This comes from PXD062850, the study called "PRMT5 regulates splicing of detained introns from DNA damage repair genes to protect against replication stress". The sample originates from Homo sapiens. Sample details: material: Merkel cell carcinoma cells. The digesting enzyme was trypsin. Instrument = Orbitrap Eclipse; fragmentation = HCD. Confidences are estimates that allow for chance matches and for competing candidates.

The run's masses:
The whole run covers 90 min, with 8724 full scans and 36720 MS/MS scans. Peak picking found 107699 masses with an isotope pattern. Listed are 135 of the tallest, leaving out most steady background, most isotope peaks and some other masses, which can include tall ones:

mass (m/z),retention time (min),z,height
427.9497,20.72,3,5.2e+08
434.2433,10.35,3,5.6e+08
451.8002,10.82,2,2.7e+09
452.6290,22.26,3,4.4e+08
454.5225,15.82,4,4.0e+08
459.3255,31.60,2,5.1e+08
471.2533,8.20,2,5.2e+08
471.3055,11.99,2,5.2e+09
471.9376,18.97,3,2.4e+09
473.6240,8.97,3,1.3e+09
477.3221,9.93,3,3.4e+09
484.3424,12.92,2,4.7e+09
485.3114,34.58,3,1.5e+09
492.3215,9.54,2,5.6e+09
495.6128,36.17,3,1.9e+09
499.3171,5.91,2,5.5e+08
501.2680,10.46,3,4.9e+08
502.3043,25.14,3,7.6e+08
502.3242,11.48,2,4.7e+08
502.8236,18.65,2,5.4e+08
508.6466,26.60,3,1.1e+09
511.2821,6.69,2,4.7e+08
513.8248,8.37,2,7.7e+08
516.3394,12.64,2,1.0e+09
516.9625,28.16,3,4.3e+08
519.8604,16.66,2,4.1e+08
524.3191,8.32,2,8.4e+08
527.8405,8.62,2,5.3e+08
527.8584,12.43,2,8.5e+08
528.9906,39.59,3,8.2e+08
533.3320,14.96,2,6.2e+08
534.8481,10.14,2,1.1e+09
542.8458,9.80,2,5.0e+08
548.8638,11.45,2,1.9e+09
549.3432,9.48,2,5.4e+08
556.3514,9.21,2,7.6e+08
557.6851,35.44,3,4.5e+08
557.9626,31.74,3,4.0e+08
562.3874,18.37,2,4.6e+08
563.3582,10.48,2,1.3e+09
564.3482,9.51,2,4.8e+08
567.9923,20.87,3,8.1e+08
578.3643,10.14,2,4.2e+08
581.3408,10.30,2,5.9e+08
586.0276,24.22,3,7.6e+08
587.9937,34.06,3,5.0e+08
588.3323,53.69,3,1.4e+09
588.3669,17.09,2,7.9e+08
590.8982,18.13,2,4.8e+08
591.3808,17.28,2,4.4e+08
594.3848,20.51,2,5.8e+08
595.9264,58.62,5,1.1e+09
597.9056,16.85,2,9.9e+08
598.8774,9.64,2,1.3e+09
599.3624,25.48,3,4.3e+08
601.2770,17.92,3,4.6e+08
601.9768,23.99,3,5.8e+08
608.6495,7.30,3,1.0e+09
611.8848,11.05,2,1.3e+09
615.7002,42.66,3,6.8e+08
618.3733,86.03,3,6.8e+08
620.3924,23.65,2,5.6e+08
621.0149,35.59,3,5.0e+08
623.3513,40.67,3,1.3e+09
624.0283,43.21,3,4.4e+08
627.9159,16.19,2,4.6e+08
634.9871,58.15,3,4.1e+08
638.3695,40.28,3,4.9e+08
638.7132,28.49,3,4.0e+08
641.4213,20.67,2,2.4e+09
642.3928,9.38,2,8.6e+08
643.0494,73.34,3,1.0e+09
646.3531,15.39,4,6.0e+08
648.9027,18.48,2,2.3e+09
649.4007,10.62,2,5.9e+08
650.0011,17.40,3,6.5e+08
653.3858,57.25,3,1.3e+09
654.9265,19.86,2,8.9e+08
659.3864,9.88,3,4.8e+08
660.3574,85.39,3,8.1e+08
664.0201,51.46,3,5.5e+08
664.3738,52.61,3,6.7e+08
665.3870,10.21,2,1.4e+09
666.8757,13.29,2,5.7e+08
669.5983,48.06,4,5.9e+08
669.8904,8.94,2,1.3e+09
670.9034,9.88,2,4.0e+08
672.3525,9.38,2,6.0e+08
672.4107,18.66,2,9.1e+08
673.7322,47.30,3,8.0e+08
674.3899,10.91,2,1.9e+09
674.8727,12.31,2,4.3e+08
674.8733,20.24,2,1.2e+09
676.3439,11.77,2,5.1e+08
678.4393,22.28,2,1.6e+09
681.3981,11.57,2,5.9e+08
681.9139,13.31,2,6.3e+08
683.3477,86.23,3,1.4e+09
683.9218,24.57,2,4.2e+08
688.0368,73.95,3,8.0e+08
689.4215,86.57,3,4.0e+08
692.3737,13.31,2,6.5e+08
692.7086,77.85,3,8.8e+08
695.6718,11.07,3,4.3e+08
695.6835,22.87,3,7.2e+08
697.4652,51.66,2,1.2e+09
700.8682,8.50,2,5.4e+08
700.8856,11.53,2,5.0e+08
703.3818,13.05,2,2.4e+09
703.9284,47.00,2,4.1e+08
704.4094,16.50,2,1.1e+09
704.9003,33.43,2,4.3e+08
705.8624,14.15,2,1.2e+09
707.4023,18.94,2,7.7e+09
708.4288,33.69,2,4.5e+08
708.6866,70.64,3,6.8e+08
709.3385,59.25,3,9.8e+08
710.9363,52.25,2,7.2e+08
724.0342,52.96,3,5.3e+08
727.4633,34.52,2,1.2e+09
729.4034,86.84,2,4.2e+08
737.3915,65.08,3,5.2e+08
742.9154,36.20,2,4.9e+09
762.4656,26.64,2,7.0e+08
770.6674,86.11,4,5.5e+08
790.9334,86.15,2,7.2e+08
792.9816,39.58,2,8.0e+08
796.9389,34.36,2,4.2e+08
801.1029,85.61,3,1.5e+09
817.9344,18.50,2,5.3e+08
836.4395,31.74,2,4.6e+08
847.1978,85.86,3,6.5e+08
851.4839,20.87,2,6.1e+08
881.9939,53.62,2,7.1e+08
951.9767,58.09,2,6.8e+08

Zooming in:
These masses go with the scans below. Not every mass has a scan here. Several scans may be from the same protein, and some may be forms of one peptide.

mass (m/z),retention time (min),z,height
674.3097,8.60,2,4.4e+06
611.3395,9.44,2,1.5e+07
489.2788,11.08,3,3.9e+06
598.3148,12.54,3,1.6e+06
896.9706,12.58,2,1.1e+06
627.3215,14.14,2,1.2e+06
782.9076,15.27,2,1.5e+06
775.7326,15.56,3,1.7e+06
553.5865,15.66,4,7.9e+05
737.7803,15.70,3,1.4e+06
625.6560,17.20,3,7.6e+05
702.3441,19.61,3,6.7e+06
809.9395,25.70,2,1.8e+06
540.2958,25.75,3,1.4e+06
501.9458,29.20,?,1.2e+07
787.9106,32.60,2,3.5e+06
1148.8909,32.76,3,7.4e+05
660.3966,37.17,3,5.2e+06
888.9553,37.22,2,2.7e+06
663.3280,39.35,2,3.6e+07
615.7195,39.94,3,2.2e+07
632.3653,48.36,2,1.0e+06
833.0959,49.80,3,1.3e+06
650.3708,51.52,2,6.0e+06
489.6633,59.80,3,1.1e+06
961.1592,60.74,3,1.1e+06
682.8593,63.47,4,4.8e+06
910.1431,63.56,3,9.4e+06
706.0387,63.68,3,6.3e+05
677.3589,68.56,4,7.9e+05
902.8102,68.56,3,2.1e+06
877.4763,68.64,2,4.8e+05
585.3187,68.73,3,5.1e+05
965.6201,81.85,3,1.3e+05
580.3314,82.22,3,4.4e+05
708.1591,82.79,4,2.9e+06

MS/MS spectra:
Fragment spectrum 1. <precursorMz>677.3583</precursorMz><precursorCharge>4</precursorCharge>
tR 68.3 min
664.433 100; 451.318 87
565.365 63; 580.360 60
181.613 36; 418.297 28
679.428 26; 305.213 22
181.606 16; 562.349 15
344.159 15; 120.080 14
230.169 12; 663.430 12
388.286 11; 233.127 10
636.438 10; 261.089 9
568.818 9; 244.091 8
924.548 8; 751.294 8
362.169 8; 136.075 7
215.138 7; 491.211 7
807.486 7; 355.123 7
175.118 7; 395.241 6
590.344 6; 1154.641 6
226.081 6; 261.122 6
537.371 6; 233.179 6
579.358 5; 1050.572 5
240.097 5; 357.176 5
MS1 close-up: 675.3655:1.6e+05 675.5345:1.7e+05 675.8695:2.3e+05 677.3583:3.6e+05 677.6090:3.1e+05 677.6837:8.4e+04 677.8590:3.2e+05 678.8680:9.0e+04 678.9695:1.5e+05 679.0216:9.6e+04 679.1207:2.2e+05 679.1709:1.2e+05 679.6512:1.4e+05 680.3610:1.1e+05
Peak labels:
451.32,y1 +K(tmtpro)
580.36,y2 +E
679.43,y3 +V
807.49,y4 +Q
1050.57,y6 +NE
418.30,b1 +(tmtpro)-L
565.37,b2 +F
664.43,b3 +V
924.55,b5 +PY
1154.64,b7 +TE
562.35,y2-H2O
395.24,y4-H2O 2+
537.37,a2
636.44,a3
226.08,int(EN-H2O)
233.13,int(PY-CO)
244.09,int(EN)
261.09,int(EM)
261.12,int(PY)
344.16,int(PYT-H2O)
357.18,int(IEN)
362.17,int(PYT)
491.21,int(PYTE)
751.29,int(PYTEME)
120.08,imm. F
136.08,imm. Y
305.21,tag ion
Assignment: (tmtpro)-LFVPYTEMEIENEQVEK(tmtpro) (very strong, 99%)
Source protein: Rab proteins geranylgeranyltransferase component A 1 (CHM, P24386)

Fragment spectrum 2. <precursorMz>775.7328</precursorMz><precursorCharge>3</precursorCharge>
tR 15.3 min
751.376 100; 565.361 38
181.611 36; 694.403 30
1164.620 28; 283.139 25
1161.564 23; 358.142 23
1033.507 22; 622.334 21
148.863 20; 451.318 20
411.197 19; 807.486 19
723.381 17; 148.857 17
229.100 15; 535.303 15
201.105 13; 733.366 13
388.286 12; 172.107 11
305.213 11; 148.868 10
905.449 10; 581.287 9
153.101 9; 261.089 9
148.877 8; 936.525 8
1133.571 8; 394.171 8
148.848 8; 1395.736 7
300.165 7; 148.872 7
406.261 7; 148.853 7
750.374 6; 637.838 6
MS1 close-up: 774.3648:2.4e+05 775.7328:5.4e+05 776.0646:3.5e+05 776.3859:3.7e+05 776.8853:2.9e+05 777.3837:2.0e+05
Peak labels:
451.32,y1 +K(tmtpro)
565.36,y2 +N
694.40,y3 +E
807.49,y4 +L
936.53,y5 +E
1164.62,y7 +PM
406.26,b1 +(tmtpro)-T
535.30,b2 +E
622.33,b3 +S
751.38,b4 +E
905.45,b6 +PG
1033.51,b7 +Q
1161.56,b8 +Q
637.84,y8-H2O 2+
733.37,b4-H2O
723.38,a4
1133.57,a8
201.11,int(PM-CO)
229.10,int(PM)
261.09,int(ME)
283.14,int(PGQ)
358.14,int(PME)
411.20,int(PGQQ)
305.21,tag ion
Assignment: (tmtpro)-TESEPGQQPMELENK(tmtpro) (very strong, 99%)
Source protein: FAST kinase domain-containing protein 5, mitochondrial (FASTKD5, Q7L8L6)

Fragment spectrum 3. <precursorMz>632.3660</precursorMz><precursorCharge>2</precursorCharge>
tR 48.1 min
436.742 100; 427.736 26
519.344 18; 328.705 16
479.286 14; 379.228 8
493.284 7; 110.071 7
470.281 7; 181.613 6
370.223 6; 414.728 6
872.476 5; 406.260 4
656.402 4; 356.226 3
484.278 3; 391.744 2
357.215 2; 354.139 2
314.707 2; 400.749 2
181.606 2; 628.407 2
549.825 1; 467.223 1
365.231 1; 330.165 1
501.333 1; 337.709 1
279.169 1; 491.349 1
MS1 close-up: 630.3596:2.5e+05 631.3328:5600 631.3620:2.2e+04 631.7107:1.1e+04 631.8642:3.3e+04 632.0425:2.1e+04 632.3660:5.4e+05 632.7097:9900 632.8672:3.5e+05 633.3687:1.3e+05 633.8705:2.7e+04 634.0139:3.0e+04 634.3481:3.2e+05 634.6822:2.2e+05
Peak labels:
279.17,y2 +LF
406.26,b1 +(tmtpro)-T
519.34,b2 +L
656.40,b3 +H
379.23,b4 2+ +T
872.48,b5 +D
436.74,b5 2+
493.28,b6 2+ +I
549.83,b7 2+ +L
501.33,b2-H2O
370.22,b4-H2O 2+
427.74,b5-H2O 2+
484.28,b6-H2O 2+
491.35,a2
628.41,a3
330.17,int(TDI)
354.14,int(HTD)
467.22,int(LHTD)
110.07,imm. H
Assignment: (tmtpro)-TLHTDILF (very strong, 99%)
Source protein: Pre-mRNA-splicing factor ATP-dependent RNA helicase DHX16 (DHX16, O60231)

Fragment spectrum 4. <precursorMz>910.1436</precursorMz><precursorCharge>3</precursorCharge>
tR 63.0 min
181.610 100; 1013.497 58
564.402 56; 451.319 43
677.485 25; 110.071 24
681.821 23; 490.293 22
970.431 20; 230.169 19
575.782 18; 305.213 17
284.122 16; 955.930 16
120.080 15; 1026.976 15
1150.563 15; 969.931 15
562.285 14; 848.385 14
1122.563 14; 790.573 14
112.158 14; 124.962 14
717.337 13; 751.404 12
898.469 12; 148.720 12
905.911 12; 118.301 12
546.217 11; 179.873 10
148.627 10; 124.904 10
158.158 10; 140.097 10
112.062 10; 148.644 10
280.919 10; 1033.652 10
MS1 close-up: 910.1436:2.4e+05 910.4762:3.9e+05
Peak labels:
451.32,y1 +K(tmtpro)
564.40,y2 +L
677.49,y3 +I
790.57,y4 +L
1033.65,y6 +NE
490.29,b2 +(tmtpro)-GQ
751.40,b4 +FN
898.47,b5 +F
1013.50,b6 +D
1150.56,b7 +H
575.78,b7 2+
681.82,b9 2+ +PD
717.34,b10 2+ +A
848.39,b12 2+ +FD
969.93,b14 2+ +NE
1122.56,a7
284.12,int(PDA)
546.22,int(PDAFD)
110.07,imm. H
120.08,imm. F
305.21,tag ion
970.43,b14 2+ isotope
Assignment: (tmtpro)-GQFNFDHPDAFDNELILK(tmtpro) (very strong, 99%)
Source protein: Uridine-cytidine kinase 2 (UCK2, Q9BZX2)

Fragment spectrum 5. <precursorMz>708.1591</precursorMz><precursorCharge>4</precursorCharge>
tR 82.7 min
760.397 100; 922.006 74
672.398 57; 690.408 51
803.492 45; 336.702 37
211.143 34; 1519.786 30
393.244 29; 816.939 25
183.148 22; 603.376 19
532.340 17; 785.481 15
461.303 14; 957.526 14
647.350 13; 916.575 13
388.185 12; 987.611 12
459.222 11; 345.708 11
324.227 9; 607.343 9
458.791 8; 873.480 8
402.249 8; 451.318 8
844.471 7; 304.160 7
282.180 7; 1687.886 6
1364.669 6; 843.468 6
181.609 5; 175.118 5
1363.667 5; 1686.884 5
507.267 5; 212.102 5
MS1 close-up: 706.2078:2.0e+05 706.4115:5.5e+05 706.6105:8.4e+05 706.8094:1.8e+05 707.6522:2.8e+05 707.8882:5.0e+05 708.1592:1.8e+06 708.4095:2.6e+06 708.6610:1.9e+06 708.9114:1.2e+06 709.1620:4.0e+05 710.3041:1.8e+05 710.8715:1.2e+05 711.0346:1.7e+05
Peak labels:
175.12,y1 +R
304.16,y2 +E
647.35,y8 2+
1519.79,y10 +PE
760.40,y10 2+
507.27,y10 3+
816.94,y11 2+ +L
873.48,y12 2+ +L
922.01,y13 2+ +P
957.53,y14 2+ +A
461.30,b2 +(tmtpro)-GV
532.34,b3 +A
603.38,b4 +A
690.41,b5 +S
803.49,b6 +L
916.58,b7 +L
987.61,b8 +A
672.40,b5-H2O
785.48,b6-H2O
183.15,int(PL-CO)
211.14,int(PL)
282.18,int(LAP)
324.23,int(PLL)
607.34,int(PLLPEG)
Assignment: (tmtpro)-GVAASLLAPLLPEGIK(tmtpro)EEEER (very strong, 99%)
Source protein: Formin-binding protein 4 (FNBP4, Q8N3X1)

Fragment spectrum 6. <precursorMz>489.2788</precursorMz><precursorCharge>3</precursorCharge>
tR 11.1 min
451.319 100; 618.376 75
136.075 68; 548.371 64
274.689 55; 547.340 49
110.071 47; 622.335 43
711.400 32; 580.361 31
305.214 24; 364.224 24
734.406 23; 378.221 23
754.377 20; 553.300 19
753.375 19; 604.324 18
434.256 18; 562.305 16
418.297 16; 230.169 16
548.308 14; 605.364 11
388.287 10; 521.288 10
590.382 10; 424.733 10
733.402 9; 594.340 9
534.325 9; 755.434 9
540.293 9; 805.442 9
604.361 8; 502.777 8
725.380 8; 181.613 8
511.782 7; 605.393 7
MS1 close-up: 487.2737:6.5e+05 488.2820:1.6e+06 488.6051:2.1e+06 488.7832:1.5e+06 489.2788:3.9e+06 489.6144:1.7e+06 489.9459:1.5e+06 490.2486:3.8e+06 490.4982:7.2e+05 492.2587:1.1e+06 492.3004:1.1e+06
Peak labels:
451.32,y1 +K(tmtpro)
580.36,y2 +E
711.40,y3 +M
424.73,y4 2+ +H
418.30,b1 +(tmtpro)-L
547.34,b2 +E
618.38,b3 +A
755.43,b4 +H
378.22,b4 2+
590.38,a3
110.07,imm. H
305.21,tag ion
Assignment: (tmtpro)-LEAHMEK(tmtpro) (strong, 90%)
Source protein: Protein Hook homolog 1 (HOOK1, Q9UJC3)

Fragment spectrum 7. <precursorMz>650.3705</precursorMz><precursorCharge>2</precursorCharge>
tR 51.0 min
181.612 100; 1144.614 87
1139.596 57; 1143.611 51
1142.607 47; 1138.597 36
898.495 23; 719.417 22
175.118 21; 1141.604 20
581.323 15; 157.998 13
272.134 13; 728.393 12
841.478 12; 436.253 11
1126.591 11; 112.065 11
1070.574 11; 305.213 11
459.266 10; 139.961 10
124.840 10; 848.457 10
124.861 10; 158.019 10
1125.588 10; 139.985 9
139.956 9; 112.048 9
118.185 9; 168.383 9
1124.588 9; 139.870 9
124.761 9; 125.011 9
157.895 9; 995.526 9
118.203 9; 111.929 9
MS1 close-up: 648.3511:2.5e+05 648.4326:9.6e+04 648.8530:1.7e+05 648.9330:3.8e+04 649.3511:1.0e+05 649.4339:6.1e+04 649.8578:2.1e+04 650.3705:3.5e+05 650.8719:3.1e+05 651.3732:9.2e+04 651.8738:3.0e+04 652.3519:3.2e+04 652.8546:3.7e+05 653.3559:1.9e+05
Peak labels:
175.12,y1 +R
459.27,y4 +GIN
719.42,y6 +FL
848.46,y7 +E
581.32,b2 +(tmtpro)-FE
728.39,b3 +F
841.48,b4 +L
898.50,b5 +G
272.13,y2-NH3
305.21,tag ion
Assignment: (tmtpro)-FEFLGINR (very strong, 99%)
Source protein: Formin-binding protein 4 (FNBP4, Q8N3X1)

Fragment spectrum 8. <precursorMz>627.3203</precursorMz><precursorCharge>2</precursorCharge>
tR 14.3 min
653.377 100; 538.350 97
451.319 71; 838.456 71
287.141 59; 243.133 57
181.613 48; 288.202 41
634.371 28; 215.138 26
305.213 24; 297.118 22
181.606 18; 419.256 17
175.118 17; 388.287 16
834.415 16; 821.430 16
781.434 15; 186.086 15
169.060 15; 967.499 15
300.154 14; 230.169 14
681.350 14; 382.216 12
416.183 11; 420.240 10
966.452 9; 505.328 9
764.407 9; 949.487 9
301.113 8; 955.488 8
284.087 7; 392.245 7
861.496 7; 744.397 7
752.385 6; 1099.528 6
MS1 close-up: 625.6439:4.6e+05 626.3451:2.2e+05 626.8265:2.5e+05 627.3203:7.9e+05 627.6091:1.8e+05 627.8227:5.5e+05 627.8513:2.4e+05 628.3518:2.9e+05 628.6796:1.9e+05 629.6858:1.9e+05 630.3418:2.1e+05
Peak labels:
451.32,y1 +K(tmtpro)
838.46,y5
967.50,y6 +E
287.14,b2 +(ac)-MI
416.18,b3 +E
821.43,y5-NH3
949.49,y6-H2O
305.21,tag ion
Assignment: (ac)-MIEESGNK(tmtpro) (strong, 90%)
Source protein: Dystrobrevin beta (DTNB, O60941)

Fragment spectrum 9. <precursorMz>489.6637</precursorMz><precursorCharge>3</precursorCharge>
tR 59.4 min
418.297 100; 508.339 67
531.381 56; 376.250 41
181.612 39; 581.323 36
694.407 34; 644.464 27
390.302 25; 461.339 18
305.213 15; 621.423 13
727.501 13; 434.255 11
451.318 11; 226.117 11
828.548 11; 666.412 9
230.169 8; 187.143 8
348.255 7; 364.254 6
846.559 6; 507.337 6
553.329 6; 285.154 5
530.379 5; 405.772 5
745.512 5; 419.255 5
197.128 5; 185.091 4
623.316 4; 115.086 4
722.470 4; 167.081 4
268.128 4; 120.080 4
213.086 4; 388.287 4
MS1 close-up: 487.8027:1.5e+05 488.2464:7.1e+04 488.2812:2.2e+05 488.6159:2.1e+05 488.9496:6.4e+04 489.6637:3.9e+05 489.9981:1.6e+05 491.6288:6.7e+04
Peak labels:
451.32,y1 +K(tmtpro)
508.34,y2 +G
621.42,y3 +L
722.47,y4 +T
418.30,b1 +(tmtpro)-L
531.38,b2 +I
644.46,b3 +L
745.51,b4 +T
846.56,b5 +T
727.50,b4-H2O
828.55,b5-H2O
390.30,a1
305.21,tag ion
Assignment: (tmtpro)-LILTTLGK(tmtpro) (very strong, 99%)
Source protein: Protein lin-54 homolog (LIN54, Q6MZP7)

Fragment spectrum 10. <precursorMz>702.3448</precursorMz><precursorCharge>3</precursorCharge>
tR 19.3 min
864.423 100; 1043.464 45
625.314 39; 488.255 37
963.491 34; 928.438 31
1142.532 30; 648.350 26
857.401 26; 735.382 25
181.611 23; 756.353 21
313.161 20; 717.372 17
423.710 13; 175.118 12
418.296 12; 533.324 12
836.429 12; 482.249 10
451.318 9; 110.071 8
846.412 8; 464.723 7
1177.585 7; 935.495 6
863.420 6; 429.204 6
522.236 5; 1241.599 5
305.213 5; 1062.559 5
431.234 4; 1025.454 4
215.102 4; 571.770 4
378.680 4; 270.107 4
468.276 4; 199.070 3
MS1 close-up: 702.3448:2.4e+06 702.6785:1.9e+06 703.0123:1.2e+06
Peak labels:
175.12,y1 +R
431.23,y4 +NAA
488.26,y5 +G
625.31,y6 +H
313.16,y6 2+
756.35,y7 +M
378.68,y7 2+
857.40,y8 +T
429.20,y8 2+
928.44,y9 +A
464.72,y9 2+
1043.46,y10 +D
522.24,y10 2+
1142.53,y11 +V
571.77,y11 2+
1241.60,y12 +V
418.30,b1 +(tmtpro)-I
533.32,b2 +D
648.35,b3 +D
735.38,b4 +S
864.42,b5 +E
963.49,b6 +V
1062.56,b7 +V
1177.59,b8 +D
1025.45,y10-H2O
717.37,b4-H2O
846.41,b5-H2O
836.43,a5
935.50,a6
215.10,int(VD)
110.07,imm. H
305.21,tag ion
Assignment: (tmtpro)-IDDSEVVDATMHGNAAR (very strong, 99%)
Source protein: Histone-lysine N-methyltransferase 2A (KMT2A, Q03164)

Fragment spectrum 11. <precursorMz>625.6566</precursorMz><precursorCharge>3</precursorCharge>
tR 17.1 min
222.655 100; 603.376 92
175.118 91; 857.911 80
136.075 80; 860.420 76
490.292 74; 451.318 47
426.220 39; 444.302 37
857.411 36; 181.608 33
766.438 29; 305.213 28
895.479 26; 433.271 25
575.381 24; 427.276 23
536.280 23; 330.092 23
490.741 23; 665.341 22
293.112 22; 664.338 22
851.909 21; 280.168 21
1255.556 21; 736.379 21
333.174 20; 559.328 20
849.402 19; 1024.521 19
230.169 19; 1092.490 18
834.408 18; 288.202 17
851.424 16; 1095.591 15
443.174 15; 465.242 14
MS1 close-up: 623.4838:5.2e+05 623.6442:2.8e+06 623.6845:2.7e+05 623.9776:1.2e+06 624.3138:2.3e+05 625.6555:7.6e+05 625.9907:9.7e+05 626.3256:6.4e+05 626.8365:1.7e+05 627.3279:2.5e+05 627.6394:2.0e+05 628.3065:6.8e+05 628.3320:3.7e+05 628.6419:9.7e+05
Peak labels:
175.12,y1 +R
444.30,y3 +IR
222.66,y3 2+
559.33,y4 +D
280.17,y4 2+
426.22,y6 2+ +YE
490.74,y7 2+ +E
433.27,b1 +(tmtpro)-Q
490.29,b2 +G
603.38,b3 +I
766.44,b4 +Y
895.48,b5 +E
1024.52,b6 +E
427.28,y3-NH3
834.41,y6-NH3
1092.49,y8-NH3
1255.56,y9-NH3
575.38,a3
293.11,int(YE)
136.08,imm. Y
305.21,tag ion
Assignment: (tmtpro)-QGIYEEYEDIRR (very strong, 99%)
Source protein: Tyrosine-protein phosphatase non-receptor type 9 (PTPN9, P43378)

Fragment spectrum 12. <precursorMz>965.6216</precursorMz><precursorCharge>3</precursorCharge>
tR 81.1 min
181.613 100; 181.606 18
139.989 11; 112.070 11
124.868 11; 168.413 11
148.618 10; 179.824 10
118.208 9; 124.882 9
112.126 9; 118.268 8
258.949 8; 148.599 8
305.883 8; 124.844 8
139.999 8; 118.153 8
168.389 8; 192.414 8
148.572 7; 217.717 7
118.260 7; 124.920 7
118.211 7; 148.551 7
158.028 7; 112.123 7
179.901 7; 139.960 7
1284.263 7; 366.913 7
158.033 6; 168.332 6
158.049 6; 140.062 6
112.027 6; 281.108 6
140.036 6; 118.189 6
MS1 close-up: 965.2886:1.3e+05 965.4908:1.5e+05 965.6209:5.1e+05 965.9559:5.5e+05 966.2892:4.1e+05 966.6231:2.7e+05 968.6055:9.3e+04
Peak labels: none made
Assignment: no peptide assigned

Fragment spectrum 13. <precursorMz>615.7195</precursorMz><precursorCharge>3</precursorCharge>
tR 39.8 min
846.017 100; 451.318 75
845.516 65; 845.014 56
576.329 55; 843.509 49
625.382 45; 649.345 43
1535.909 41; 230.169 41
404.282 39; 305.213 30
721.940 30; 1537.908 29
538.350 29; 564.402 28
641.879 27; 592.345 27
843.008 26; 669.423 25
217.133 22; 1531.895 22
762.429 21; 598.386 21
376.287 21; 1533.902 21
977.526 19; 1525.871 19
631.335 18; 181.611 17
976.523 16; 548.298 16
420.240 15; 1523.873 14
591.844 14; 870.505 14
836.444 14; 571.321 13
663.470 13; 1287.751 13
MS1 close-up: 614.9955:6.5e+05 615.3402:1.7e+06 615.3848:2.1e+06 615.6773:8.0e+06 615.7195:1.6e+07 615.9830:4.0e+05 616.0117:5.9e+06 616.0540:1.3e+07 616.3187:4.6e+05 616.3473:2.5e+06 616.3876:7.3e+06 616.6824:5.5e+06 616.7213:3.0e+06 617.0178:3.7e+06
Peak labels: none made
Assignment: none found

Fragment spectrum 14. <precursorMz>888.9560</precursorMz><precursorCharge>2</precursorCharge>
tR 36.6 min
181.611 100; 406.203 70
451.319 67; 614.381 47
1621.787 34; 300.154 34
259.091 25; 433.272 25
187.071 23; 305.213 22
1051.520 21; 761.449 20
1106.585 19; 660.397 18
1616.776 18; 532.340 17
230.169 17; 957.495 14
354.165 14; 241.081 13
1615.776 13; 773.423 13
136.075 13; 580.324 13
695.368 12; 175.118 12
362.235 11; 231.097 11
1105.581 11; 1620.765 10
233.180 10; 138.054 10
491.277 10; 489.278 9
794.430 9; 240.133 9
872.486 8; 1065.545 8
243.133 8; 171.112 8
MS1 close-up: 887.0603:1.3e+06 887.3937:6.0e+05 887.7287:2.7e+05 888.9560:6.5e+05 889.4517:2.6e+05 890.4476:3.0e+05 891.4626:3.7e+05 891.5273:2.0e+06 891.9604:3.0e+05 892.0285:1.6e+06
Peak labels:
175.12,y1 +R
406.20,y4 +GSS
354.17,y7 2+ +VSD
362.24,b1 +(tmtpro)-G
491.28,b2 +E
695.37,b4 +FG
794.43,b5 +V
957.50,b6 +Y
136.08,imm. Y
305.21,tag ion
Assignment: (tmtpro)-GEFGVYLVSDGSSR (very strong, 99%)
Source protein: NADH dehydrogenase [ubiquinone] iron-sulfur protein 2, mitochondrial (NDUFS2, O75306)

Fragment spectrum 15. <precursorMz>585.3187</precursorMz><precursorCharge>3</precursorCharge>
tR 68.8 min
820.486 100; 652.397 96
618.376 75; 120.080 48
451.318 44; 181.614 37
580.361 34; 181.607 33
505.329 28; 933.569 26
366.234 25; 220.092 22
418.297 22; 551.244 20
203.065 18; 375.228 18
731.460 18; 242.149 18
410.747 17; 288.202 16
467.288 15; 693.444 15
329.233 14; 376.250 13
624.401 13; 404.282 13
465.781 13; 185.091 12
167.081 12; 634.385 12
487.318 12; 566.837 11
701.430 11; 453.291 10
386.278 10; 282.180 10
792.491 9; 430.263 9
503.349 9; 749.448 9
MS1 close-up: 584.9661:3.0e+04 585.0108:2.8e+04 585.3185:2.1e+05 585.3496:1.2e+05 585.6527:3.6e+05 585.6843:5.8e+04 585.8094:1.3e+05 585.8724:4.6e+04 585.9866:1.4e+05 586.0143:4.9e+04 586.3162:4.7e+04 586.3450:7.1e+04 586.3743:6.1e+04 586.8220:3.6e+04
Peak labels:
220.09,y2 +SN
551.24,y5 +PSF
418.30,b1 +(tmtpro)-I
505.33,b2 +S
652.40,b3 +F
749.45,b4 +P
820.49,b5 +A
933.57,b6 +I
203.07,y2-NH3
487.32,b2-H2O
634.39,b3-H2O
624.40,a3
792.49,a5
167.08,int(PS-H2O)
185.09,int(PS)
242.15,int(IQ)
282.18,int(PAI)
120.08,imm. F
Assignment: (tmtpro)-ISFPAIQAAPSFSN (very strong, 99%)
Source protein: Tryptophan--tRNA ligase, cytoplasmic (WARS1, P23381)

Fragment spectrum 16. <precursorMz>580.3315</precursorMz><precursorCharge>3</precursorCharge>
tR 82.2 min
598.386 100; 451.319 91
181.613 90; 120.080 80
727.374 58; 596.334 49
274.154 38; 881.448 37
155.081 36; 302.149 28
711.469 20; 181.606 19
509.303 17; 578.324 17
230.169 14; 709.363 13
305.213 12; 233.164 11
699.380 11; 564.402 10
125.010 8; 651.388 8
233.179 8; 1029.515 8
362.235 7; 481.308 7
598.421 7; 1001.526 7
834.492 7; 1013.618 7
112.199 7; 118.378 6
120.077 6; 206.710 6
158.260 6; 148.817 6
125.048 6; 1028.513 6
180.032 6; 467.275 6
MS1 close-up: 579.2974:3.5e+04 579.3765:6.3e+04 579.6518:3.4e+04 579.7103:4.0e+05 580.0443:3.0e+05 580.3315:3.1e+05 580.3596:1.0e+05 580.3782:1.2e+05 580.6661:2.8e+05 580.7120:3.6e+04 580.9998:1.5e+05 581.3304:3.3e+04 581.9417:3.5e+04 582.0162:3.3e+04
Peak labels:
451.32,y1 +K(tmtpro)
598.39,y2 +F
711.47,y3 +L
362.24,b1 +(tmtpro)-G
509.30,b2 +F
596.33,b3 +S
727.37,b4 +M
881.45,b6 +PG
1028.51,b7 +F
578.32,b3-H2O
709.36,b4-H2O
481.31,a2
699.38,a4
155.08,int(PG)
302.15,int(PGF)
120.08,imm. F
305.21,tag ion
1029.52,b7 isotope
Assignment: (tmtpro)-GFSMPGFLFK(tmtpro) (very strong, 99%)
Source protein: Triple functional domain protein (TRIO, O75962)

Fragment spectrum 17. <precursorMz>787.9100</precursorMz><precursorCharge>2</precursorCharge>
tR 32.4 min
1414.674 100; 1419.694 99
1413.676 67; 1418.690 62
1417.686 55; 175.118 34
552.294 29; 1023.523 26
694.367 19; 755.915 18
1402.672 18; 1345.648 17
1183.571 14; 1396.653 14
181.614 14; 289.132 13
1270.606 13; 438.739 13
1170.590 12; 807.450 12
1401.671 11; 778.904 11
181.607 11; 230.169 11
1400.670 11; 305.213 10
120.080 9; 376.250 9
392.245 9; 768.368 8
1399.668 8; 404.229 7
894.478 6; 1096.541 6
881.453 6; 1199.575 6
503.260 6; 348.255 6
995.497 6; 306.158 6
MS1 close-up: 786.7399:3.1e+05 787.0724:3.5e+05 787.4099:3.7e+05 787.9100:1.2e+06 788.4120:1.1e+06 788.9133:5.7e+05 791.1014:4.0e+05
Peak labels:
175.12,y1 +R
306.16,y2 +M
552.29,y4 +FV
768.37,y6 +SE
881.45,y7 +L
995.50,y8 +N
1096.54,y9 +T
1183.57,y10 +S
392.25,b1 +(tmtpro)-S
694.37,b4 +STN
807.45,b5 +L
894.48,b6 +S
1023.52,b7 +E
1170.59,b8 +F
289.13,y2-NH3
778.90,precursor-H2O 2+
120.08,imm. F
305.21,tag ion
Assignment: (tmtpro)-SSTNLSEFVMR (very strong, 99%)
Source protein: FAST kinase domain-containing protein 5, mitochondrial (FASTKD5, Q7L8L6)

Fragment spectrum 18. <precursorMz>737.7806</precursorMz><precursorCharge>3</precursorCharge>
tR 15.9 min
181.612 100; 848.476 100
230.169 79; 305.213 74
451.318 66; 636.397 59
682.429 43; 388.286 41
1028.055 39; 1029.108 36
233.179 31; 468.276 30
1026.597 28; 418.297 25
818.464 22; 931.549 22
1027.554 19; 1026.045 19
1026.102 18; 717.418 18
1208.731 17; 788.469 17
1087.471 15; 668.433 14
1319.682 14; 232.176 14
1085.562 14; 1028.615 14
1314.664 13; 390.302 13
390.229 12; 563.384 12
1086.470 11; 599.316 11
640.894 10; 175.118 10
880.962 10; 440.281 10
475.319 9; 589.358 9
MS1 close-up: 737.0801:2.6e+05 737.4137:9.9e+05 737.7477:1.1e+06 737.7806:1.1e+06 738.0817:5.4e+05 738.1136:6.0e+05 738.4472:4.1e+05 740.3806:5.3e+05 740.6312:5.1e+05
Peak labels:
451.32,y1 +K(tmtpro)
636.40,y3 +GQ
848.48,y5 +PD
640.89,y6 2+ +K(tmtpro)
418.30,b1 +(tmtpro)-L
475.32,b2 +G
589.36,b3 +N
717.42,b4 +Q
818.46,b5 +T
931.55,b6 +L
682.43,b7 2+ +K(tmtpro)
788.47,b9 2+ +PD
390.30,a1
305.21,tag ion
Assignment: (tmtpro)-LGNQTLK(tmtpro)PDGQK(tmtpro) (very strong, 99%)
Source protein: Protein lin-54 homolog (LIN54, Q6MZP7)

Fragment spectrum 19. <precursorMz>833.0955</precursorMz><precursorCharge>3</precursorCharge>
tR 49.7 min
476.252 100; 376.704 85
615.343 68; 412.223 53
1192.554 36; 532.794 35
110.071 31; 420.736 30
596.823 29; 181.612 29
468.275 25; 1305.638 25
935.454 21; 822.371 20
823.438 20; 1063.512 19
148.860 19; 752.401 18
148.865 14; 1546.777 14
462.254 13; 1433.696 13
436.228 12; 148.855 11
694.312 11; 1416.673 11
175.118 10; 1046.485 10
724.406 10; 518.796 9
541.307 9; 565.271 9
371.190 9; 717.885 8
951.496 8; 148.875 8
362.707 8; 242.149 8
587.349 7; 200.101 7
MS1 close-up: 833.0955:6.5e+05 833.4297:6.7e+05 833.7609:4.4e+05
Peak labels:
175.12,y1 +R
436.23,y3 +NF
565.27,y4 +E
694.31,y5 +E
822.37,y6 +Q
935.45,y7 +L
1063.51,y8 +Q
1192.55,y9 +E
1305.64,y10 +L
1433.70,y11 +Q
1546.78,y12 +L
468.28,b1 +(tmtpro)-Y
615.34,b2 +F
752.40,b3 +H
376.70,b3 2+
823.44,b4 +A
412.22,b4 2+
951.50,b5 +Q
476.25,b5 2+
532.79,b6 2+ +L
596.82,b7 2+ +Q
717.89,b9 2+ +LE
1046.49,y8-NH3
1416.67,y11-NH3
587.35,a2
724.41,a3
200.10,int(AQ)
242.15,int(QL)
371.19,int(QLE)
110.07,imm. H
Assignment: (tmtpro)-YFHAQLQLEQLQEENFR (very strong, 99%)
Source protein: Protein Hook homolog 1 (HOOK1, Q9UJC3)

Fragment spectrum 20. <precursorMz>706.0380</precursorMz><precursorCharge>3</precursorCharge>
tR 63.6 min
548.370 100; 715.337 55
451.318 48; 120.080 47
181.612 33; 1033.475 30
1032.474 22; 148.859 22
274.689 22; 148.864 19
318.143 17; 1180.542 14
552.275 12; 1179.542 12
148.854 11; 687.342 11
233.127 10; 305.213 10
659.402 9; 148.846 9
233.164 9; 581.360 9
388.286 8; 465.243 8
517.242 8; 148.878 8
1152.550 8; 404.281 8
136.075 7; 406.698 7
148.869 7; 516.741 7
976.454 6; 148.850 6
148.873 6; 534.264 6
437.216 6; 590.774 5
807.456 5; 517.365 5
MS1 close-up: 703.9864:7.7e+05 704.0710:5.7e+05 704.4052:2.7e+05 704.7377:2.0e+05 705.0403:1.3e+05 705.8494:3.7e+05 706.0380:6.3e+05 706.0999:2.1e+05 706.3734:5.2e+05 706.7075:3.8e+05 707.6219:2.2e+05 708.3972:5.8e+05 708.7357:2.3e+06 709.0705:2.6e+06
Peak labels:
451.32,y1 +K(tmtpro)
548.37,y2 +P
274.69,y2 2+
465.24,b1 +(tmtpro)-C(cam)
552.28,b2 +S
715.34,b3 +Y
1032.47,b6 +PYG
1179.54,b7 +F
659.40,y3-H2O
534.26,b2-H2O
687.34,a3
318.14,int(PYG)
120.08,imm. F
136.08,imm. Y
305.21,tag ion
1180.54,b7 isotope
Assignment: (tmtpro)-C(cam)SYPYGFFLEPK(tmtpro) (very strong, 99%)
Source protein: Ankyrin repeat and IBR domain-containing protein 1 (ANKIB1, Q9P2G1)

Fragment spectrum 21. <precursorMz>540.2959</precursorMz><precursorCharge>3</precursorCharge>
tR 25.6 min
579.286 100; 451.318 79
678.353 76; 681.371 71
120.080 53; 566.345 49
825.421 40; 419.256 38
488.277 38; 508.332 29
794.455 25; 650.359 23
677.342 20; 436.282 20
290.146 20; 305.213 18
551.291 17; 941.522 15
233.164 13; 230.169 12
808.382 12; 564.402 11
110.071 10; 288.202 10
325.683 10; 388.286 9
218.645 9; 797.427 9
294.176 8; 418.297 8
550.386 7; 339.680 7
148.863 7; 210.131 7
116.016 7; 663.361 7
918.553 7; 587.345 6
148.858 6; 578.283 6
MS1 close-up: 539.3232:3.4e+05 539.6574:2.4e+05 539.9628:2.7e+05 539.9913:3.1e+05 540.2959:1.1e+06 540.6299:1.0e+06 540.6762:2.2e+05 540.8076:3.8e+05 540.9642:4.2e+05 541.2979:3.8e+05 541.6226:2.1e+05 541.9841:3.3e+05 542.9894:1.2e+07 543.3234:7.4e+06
Peak labels:
451.32,y1 +K(tmtpro)
566.35,y2 +D
681.37,y3 +D
794.46,y4 +L
941.52,y5 +F
419.26,b1 +(tmtpro)-N
579.29,b2 +C(cam)
678.35,b3 +V
825.42,b4 +F
663.36,y3-H2O
551.29,a2
650.36,a3
797.43,a4
120.08,imm. F
305.21,tag ion
Assignment: (tmtpro)-NC(cam)VFLDDK(tmtpro) (very strong, 99%)
Source protein: Histone-lysine N-methyltransferase 2A (KMT2A, Q03164)

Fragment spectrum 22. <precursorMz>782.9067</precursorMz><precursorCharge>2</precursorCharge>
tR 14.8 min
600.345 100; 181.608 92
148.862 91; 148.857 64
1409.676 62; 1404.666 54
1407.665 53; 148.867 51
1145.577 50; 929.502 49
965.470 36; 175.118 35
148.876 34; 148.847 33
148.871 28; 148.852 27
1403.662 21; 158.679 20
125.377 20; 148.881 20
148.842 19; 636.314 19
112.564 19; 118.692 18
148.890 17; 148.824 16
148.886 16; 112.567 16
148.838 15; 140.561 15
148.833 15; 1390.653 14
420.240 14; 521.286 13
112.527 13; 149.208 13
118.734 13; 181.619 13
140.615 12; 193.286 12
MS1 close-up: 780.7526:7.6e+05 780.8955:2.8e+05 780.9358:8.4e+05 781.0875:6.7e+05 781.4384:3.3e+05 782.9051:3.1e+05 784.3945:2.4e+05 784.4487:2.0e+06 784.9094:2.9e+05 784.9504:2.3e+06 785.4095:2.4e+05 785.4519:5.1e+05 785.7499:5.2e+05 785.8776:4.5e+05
Peak labels:
175.12,y1 +R
600.35,y6
929.50,y9 +TLD
1145.58,y11 +TD
420.24,b1 +(tmtpro)-D
521.29,b2 +T
636.31,b3 +D
965.47,b6 +TLD
Assignment: (tmtpro)-DTDTLDLSGPAR (strong, 90%)
Source protein: Pre-mRNA-splicing factor ATP-dependent RNA helicase DHX16 (DHX16, O60231)

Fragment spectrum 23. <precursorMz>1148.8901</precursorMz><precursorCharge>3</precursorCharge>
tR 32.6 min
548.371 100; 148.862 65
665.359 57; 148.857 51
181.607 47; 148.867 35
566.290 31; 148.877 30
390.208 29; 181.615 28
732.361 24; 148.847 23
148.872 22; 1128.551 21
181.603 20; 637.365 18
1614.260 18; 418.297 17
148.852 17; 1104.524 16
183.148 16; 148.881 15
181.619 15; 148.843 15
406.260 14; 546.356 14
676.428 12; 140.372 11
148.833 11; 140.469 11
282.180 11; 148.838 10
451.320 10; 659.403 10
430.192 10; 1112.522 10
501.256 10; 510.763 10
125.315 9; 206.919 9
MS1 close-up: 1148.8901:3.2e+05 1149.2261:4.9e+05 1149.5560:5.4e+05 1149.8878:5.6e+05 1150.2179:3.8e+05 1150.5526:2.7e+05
Peak labels:
451.32,y1 +K(tmtpro)
548.37,y2 +P
676.43,y3 +Q
1104.52,y17 2+
406.26,b1 +(tmtpro)-T
566.29,b2 +C(cam)
665.36,b3 +V
659.40,y3-NH3
637.37,a3
282.18,int(PIA)
430.19,int(SENV)
Assignment: (tmtpro)-TC(cam)VPSTSAEDMSENVPIAEDTTEQPK(tmtpro) (strong, 90%)
Source protein: Rab proteins geranylgeranyltransferase component A 1 (CHM, P24386)

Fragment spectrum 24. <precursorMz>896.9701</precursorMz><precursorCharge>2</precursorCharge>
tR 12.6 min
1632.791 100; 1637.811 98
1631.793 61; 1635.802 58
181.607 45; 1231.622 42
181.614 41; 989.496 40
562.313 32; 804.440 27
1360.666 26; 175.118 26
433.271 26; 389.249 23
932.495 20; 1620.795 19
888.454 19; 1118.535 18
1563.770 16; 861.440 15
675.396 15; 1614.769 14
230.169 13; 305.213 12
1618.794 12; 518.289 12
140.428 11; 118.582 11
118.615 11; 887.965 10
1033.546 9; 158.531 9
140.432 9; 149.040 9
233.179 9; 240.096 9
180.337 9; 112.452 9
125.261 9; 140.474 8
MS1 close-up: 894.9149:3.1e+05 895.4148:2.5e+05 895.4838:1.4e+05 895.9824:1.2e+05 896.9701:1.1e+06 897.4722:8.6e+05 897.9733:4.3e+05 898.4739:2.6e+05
Peak labels:
175.12,y1 +R
389.25,y3 +LT
518.29,y4 +E
861.44,y7 +TQN
989.50,y8 +Q
1118.54,y9 +E
1231.62,y10 +L
1360.67,y11 +E
433.27,b1 +(tmtpro)-Q
562.31,b2 +E
675.40,b3 +L
804.44,b4 +E
932.50,b5 +Q
1033.55,b6 +T
887.97,precursor-H2O 2+
888.45,precursor-NH3 2+
305.21,tag ion
Assignment: (tmtpro)-QELEQTQNELTR (very strong, 99%)
Source protein: Kinesin-like protein KIF3B (KIF3B, O15066)

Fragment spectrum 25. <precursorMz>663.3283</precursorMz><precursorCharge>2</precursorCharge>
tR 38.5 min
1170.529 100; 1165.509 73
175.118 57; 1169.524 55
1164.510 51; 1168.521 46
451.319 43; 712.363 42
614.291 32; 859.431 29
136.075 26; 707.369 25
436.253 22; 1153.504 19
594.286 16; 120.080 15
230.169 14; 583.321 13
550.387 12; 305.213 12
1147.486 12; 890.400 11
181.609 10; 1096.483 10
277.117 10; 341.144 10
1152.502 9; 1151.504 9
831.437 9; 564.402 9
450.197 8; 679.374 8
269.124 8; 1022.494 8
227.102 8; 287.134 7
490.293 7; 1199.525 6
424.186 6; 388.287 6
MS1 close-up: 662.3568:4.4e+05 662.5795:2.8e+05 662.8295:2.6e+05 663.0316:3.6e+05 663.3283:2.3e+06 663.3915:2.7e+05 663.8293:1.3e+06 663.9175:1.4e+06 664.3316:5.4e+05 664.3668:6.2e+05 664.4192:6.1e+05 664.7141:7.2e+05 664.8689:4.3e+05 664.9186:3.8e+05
Peak labels:
175.12,y1 +R
614.29,y4 +FYE
890.40,y6 +FE
436.25,b1 +(tmtpro)-M
583.32,b2 +F
712.36,b3 +E
859.43,b4 +F
1022.49,b5 +Y
287.13,y2-NH3
450.20,y3-NH3
831.44,a4
424.19,int(FEF)
120.08,imm. F
136.08,imm. Y
305.21,tag ion
Assignment: (tmtpro)-MFEFYER (very strong, 99%)
Source protein: NADH dehydrogenase [ubiquinone] iron-sulfur protein 2, mitochondrial (NDUFS2, O75306)

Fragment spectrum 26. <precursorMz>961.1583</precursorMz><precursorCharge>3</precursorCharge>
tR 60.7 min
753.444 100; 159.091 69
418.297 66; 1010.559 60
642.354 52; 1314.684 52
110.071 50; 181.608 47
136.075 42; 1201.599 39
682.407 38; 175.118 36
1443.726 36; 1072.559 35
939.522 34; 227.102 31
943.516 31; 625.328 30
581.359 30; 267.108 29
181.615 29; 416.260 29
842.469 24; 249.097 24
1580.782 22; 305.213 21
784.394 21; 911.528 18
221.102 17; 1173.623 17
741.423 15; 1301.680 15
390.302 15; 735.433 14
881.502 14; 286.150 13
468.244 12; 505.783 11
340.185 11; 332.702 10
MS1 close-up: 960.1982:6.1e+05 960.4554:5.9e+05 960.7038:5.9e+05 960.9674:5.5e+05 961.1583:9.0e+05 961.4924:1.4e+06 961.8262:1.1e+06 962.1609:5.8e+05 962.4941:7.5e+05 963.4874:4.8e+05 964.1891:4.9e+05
Peak labels:
175.12,y1 +R
416.26,y3 +IQ
642.35,y5 +PE
741.42,y6 +V
842.47,y7 +T
943.52,y8 +T
1072.56,y9 +E
1201.60,y10 +E
1314.68,y11 +L
1443.73,y12 +E
1580.78,y13 +H
418.30,b1 +(tmtpro)-L
581.36,b2 +Y
682.41,b3 +T
753.44,b4 +A
939.52,b5 +W
1010.56,b6 +A
1173.62,b7 +Y
1301.68,b8 +Q
784.39,b10 2+ +HE
286.15,y2-NH3
625.33,y5-NH3
735.43,b4-H2O
390.30,a1
911.53,a5
227.10,int(PE)
249.10,int(HE-H2O)
267.11,int(HE)
340.19,int(PEI)
468.24,int(PEIQ)
110.07,imm. H
136.08,imm. Y
159.09,imm. W
305.21,tag ion
Assignment: (tmtpro)-LYTAWAYQHELEETTVPEIQR (very strong, 99%)
Source protein: Pre-mRNA-splicing factor ATP-dependent RNA helicase DHX16 (DHX16, O60231)

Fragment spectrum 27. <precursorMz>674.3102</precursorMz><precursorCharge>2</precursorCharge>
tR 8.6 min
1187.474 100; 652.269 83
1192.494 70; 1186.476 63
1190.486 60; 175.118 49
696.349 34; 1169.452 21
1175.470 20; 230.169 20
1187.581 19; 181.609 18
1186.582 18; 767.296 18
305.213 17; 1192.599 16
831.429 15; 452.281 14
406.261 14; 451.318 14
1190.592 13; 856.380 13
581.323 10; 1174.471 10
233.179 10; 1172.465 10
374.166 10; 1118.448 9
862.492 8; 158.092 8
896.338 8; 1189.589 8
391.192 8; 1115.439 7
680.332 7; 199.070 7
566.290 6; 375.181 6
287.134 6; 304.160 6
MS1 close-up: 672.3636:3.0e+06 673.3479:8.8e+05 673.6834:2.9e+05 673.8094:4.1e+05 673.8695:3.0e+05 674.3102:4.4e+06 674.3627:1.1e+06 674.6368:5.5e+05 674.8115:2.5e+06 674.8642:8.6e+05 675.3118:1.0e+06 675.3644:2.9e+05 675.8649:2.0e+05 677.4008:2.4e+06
Peak labels:
175.12,y1 +R
304.16,y2 +E
391.19,y3 +S
652.27,y5 +C(cam)T
767.30,y6 +D
896.34,y7 +E
452.28,b1 +(tmtpro)-F
581.32,b2 +E
696.35,b3 +D
856.38,b4 +C(cam)
158.09,y1-NH3
287.13,y2-NH3
374.17,y3-NH3
305.21,tag ion
Assignment: (tmtpro)-FEDC(cam)TSER (very strong, 99%)
Source protein: Pre-mRNA-splicing factor ATP-dependent RNA helicase DHX16 (DHX16, O60231)

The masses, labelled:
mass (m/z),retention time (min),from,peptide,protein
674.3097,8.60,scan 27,(tmtpro)-FEDC(cam)TSER,DHX16
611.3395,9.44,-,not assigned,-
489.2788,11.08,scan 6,(tmtpro)-LEAHMEK(tmtpro),HOOK1
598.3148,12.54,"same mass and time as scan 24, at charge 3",(tmtpro)-QELEQTQNELTR,KIF3B
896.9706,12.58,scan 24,(tmtpro)-QELEQTQNELTR,KIF3B
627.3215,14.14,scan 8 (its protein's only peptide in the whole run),(ac)-MIEESGNK(tmtpro),DTNB (rests on one peptide)
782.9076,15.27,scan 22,(tmtpro)-DTDTLDLSGPAR,DHX16
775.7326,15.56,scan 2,(tmtpro)-TESEPGQQPMELENK(tmtpro),FASTKD5
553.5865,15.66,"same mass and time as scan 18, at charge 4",(tmtpro)-LGNQTLK(tmtpro)PDGQK(tmtpro),LIN54
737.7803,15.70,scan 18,(tmtpro)-LGNQTLK(tmtpro)PDGQK(tmtpro),LIN54
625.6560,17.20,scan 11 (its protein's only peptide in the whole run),(tmtpro)-QGIYEEYEDIRR,PTPN9 (rests on one peptide)
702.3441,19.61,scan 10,(tmtpro)-IDDSEVVDATMHGNAAR,KMT2A
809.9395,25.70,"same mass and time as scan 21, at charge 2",(tmtpro)-NC(cam)VFLDDK(tmtpro),KMT2A
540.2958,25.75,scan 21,(tmtpro)-NC(cam)VFLDDK(tmtpro),KMT2A
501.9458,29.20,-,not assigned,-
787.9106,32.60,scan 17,(tmtpro)-SSTNLSEFVMR,FASTKD5
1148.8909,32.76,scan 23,(tmtpro)-TC(cam)VPSTSAEDMSENVPIAEDTTEQPK(tmtpro),CHM
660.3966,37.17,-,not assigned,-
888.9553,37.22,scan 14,(tmtpro)-GEFGVYLVSDGSSR,NDUFS2
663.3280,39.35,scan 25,(tmtpro)-MFEFYER,NDUFS2
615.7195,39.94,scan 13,not assigned,-
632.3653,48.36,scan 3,(tmtpro)-TLHTDILF,DHX16
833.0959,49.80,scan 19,(tmtpro)-YFHAQLQLEQLQEENFR,HOOK1
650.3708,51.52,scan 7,(tmtpro)-FEFLGINR,FNBP4
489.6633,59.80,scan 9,(tmtpro)-LILTTLGK(tmtpro),LIN54
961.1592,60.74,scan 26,(tmtpro)-LYTAWAYQHELEETTVPEIQR,DHX16
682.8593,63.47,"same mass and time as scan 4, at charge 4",(tmtpro)-GQFNFDHPDAFDNELILK(tmtpro),UCK2
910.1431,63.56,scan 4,(tmtpro)-GQFNFDHPDAFDNELILK(tmtpro),UCK2
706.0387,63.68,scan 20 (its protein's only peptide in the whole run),(tmtpro)-C(cam)SYPYGFFLEPK(tmtpro),ANKIB1 (rests on one peptide)
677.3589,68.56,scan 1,(tmtpro)-LFVPYTEMEIENEQVEK(tmtpro),CHM
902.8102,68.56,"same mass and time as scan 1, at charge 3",(tmtpro)-LFVPYTEMEIENEQVEK(tmtpro),CHM
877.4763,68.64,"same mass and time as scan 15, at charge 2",(tmtpro)-ISFPAIQAAPSFSN,WARS1
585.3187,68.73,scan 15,(tmtpro)-ISFPAIQAAPSFSN,WARS1
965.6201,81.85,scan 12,not assigned,-
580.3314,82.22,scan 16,(tmtpro)-GFSMPGFLFK(tmtpro),TRIO
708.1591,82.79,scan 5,(tmtpro)-GVAASLLAPLLPEGIK(tmtpro)EEEER,FNBP4

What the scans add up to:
- Scans 1 and 23: 2 peptides of Rab proteins geranylgeranyltransferase component A 1 (CHM, P24386). These scans cover residues 186-211 and 527-543 of its 653 residues.
- Scans 2 and 17: 2 peptides of FAST kinase domain-containing protein 5, mitochondrial (FASTKD5, Q7L8L6). These scans cover residues 328-338 and 646-660 of its 764 residues.
- Scans 3, 22, 26 and 27: 4 peptides of Pre-mRNA-splicing factor ATP-dependent RNA helicase DHX16 (DHX16, O60231). These scans cover residues 49-60, 483-490, 526-533 and 737-757 of its 1041 residues.
- Scans 5 and 7: 2 peptides of Formin-binding protein 4 (FNBP4, Q8N3X1). These scans cover residues 320-340 and 541-548 of its 1017 residues.
- Scans 6 and 19: 2 peptides of Protein Hook homolog 1 (HOOK1, Q9UJC3). These scans cover residues 247-263 and 550-556 of its 728 residues.
- Scans 9 and 18: 2 peptides of Protein lin-54 homolog (LIN54, Q6MZP7). These scans cover residues 128-147 of its 749 residues.
- Scans 10 and 21: 2 peptides of Histone-lysine N-methyltransferase 2A (KMT2A, Q03164). These scans cover residues 1963-1970 and 3887-3903 of its 3969 residues.
- Scans 14 and 25: 2 peptides of NADH dehydrogenase [ubiquinone] iron-sulfur protein 2, mitochondrial (NDUFS2, O75306). These scans cover residues 210-216 and 405-418 of its 463 residues.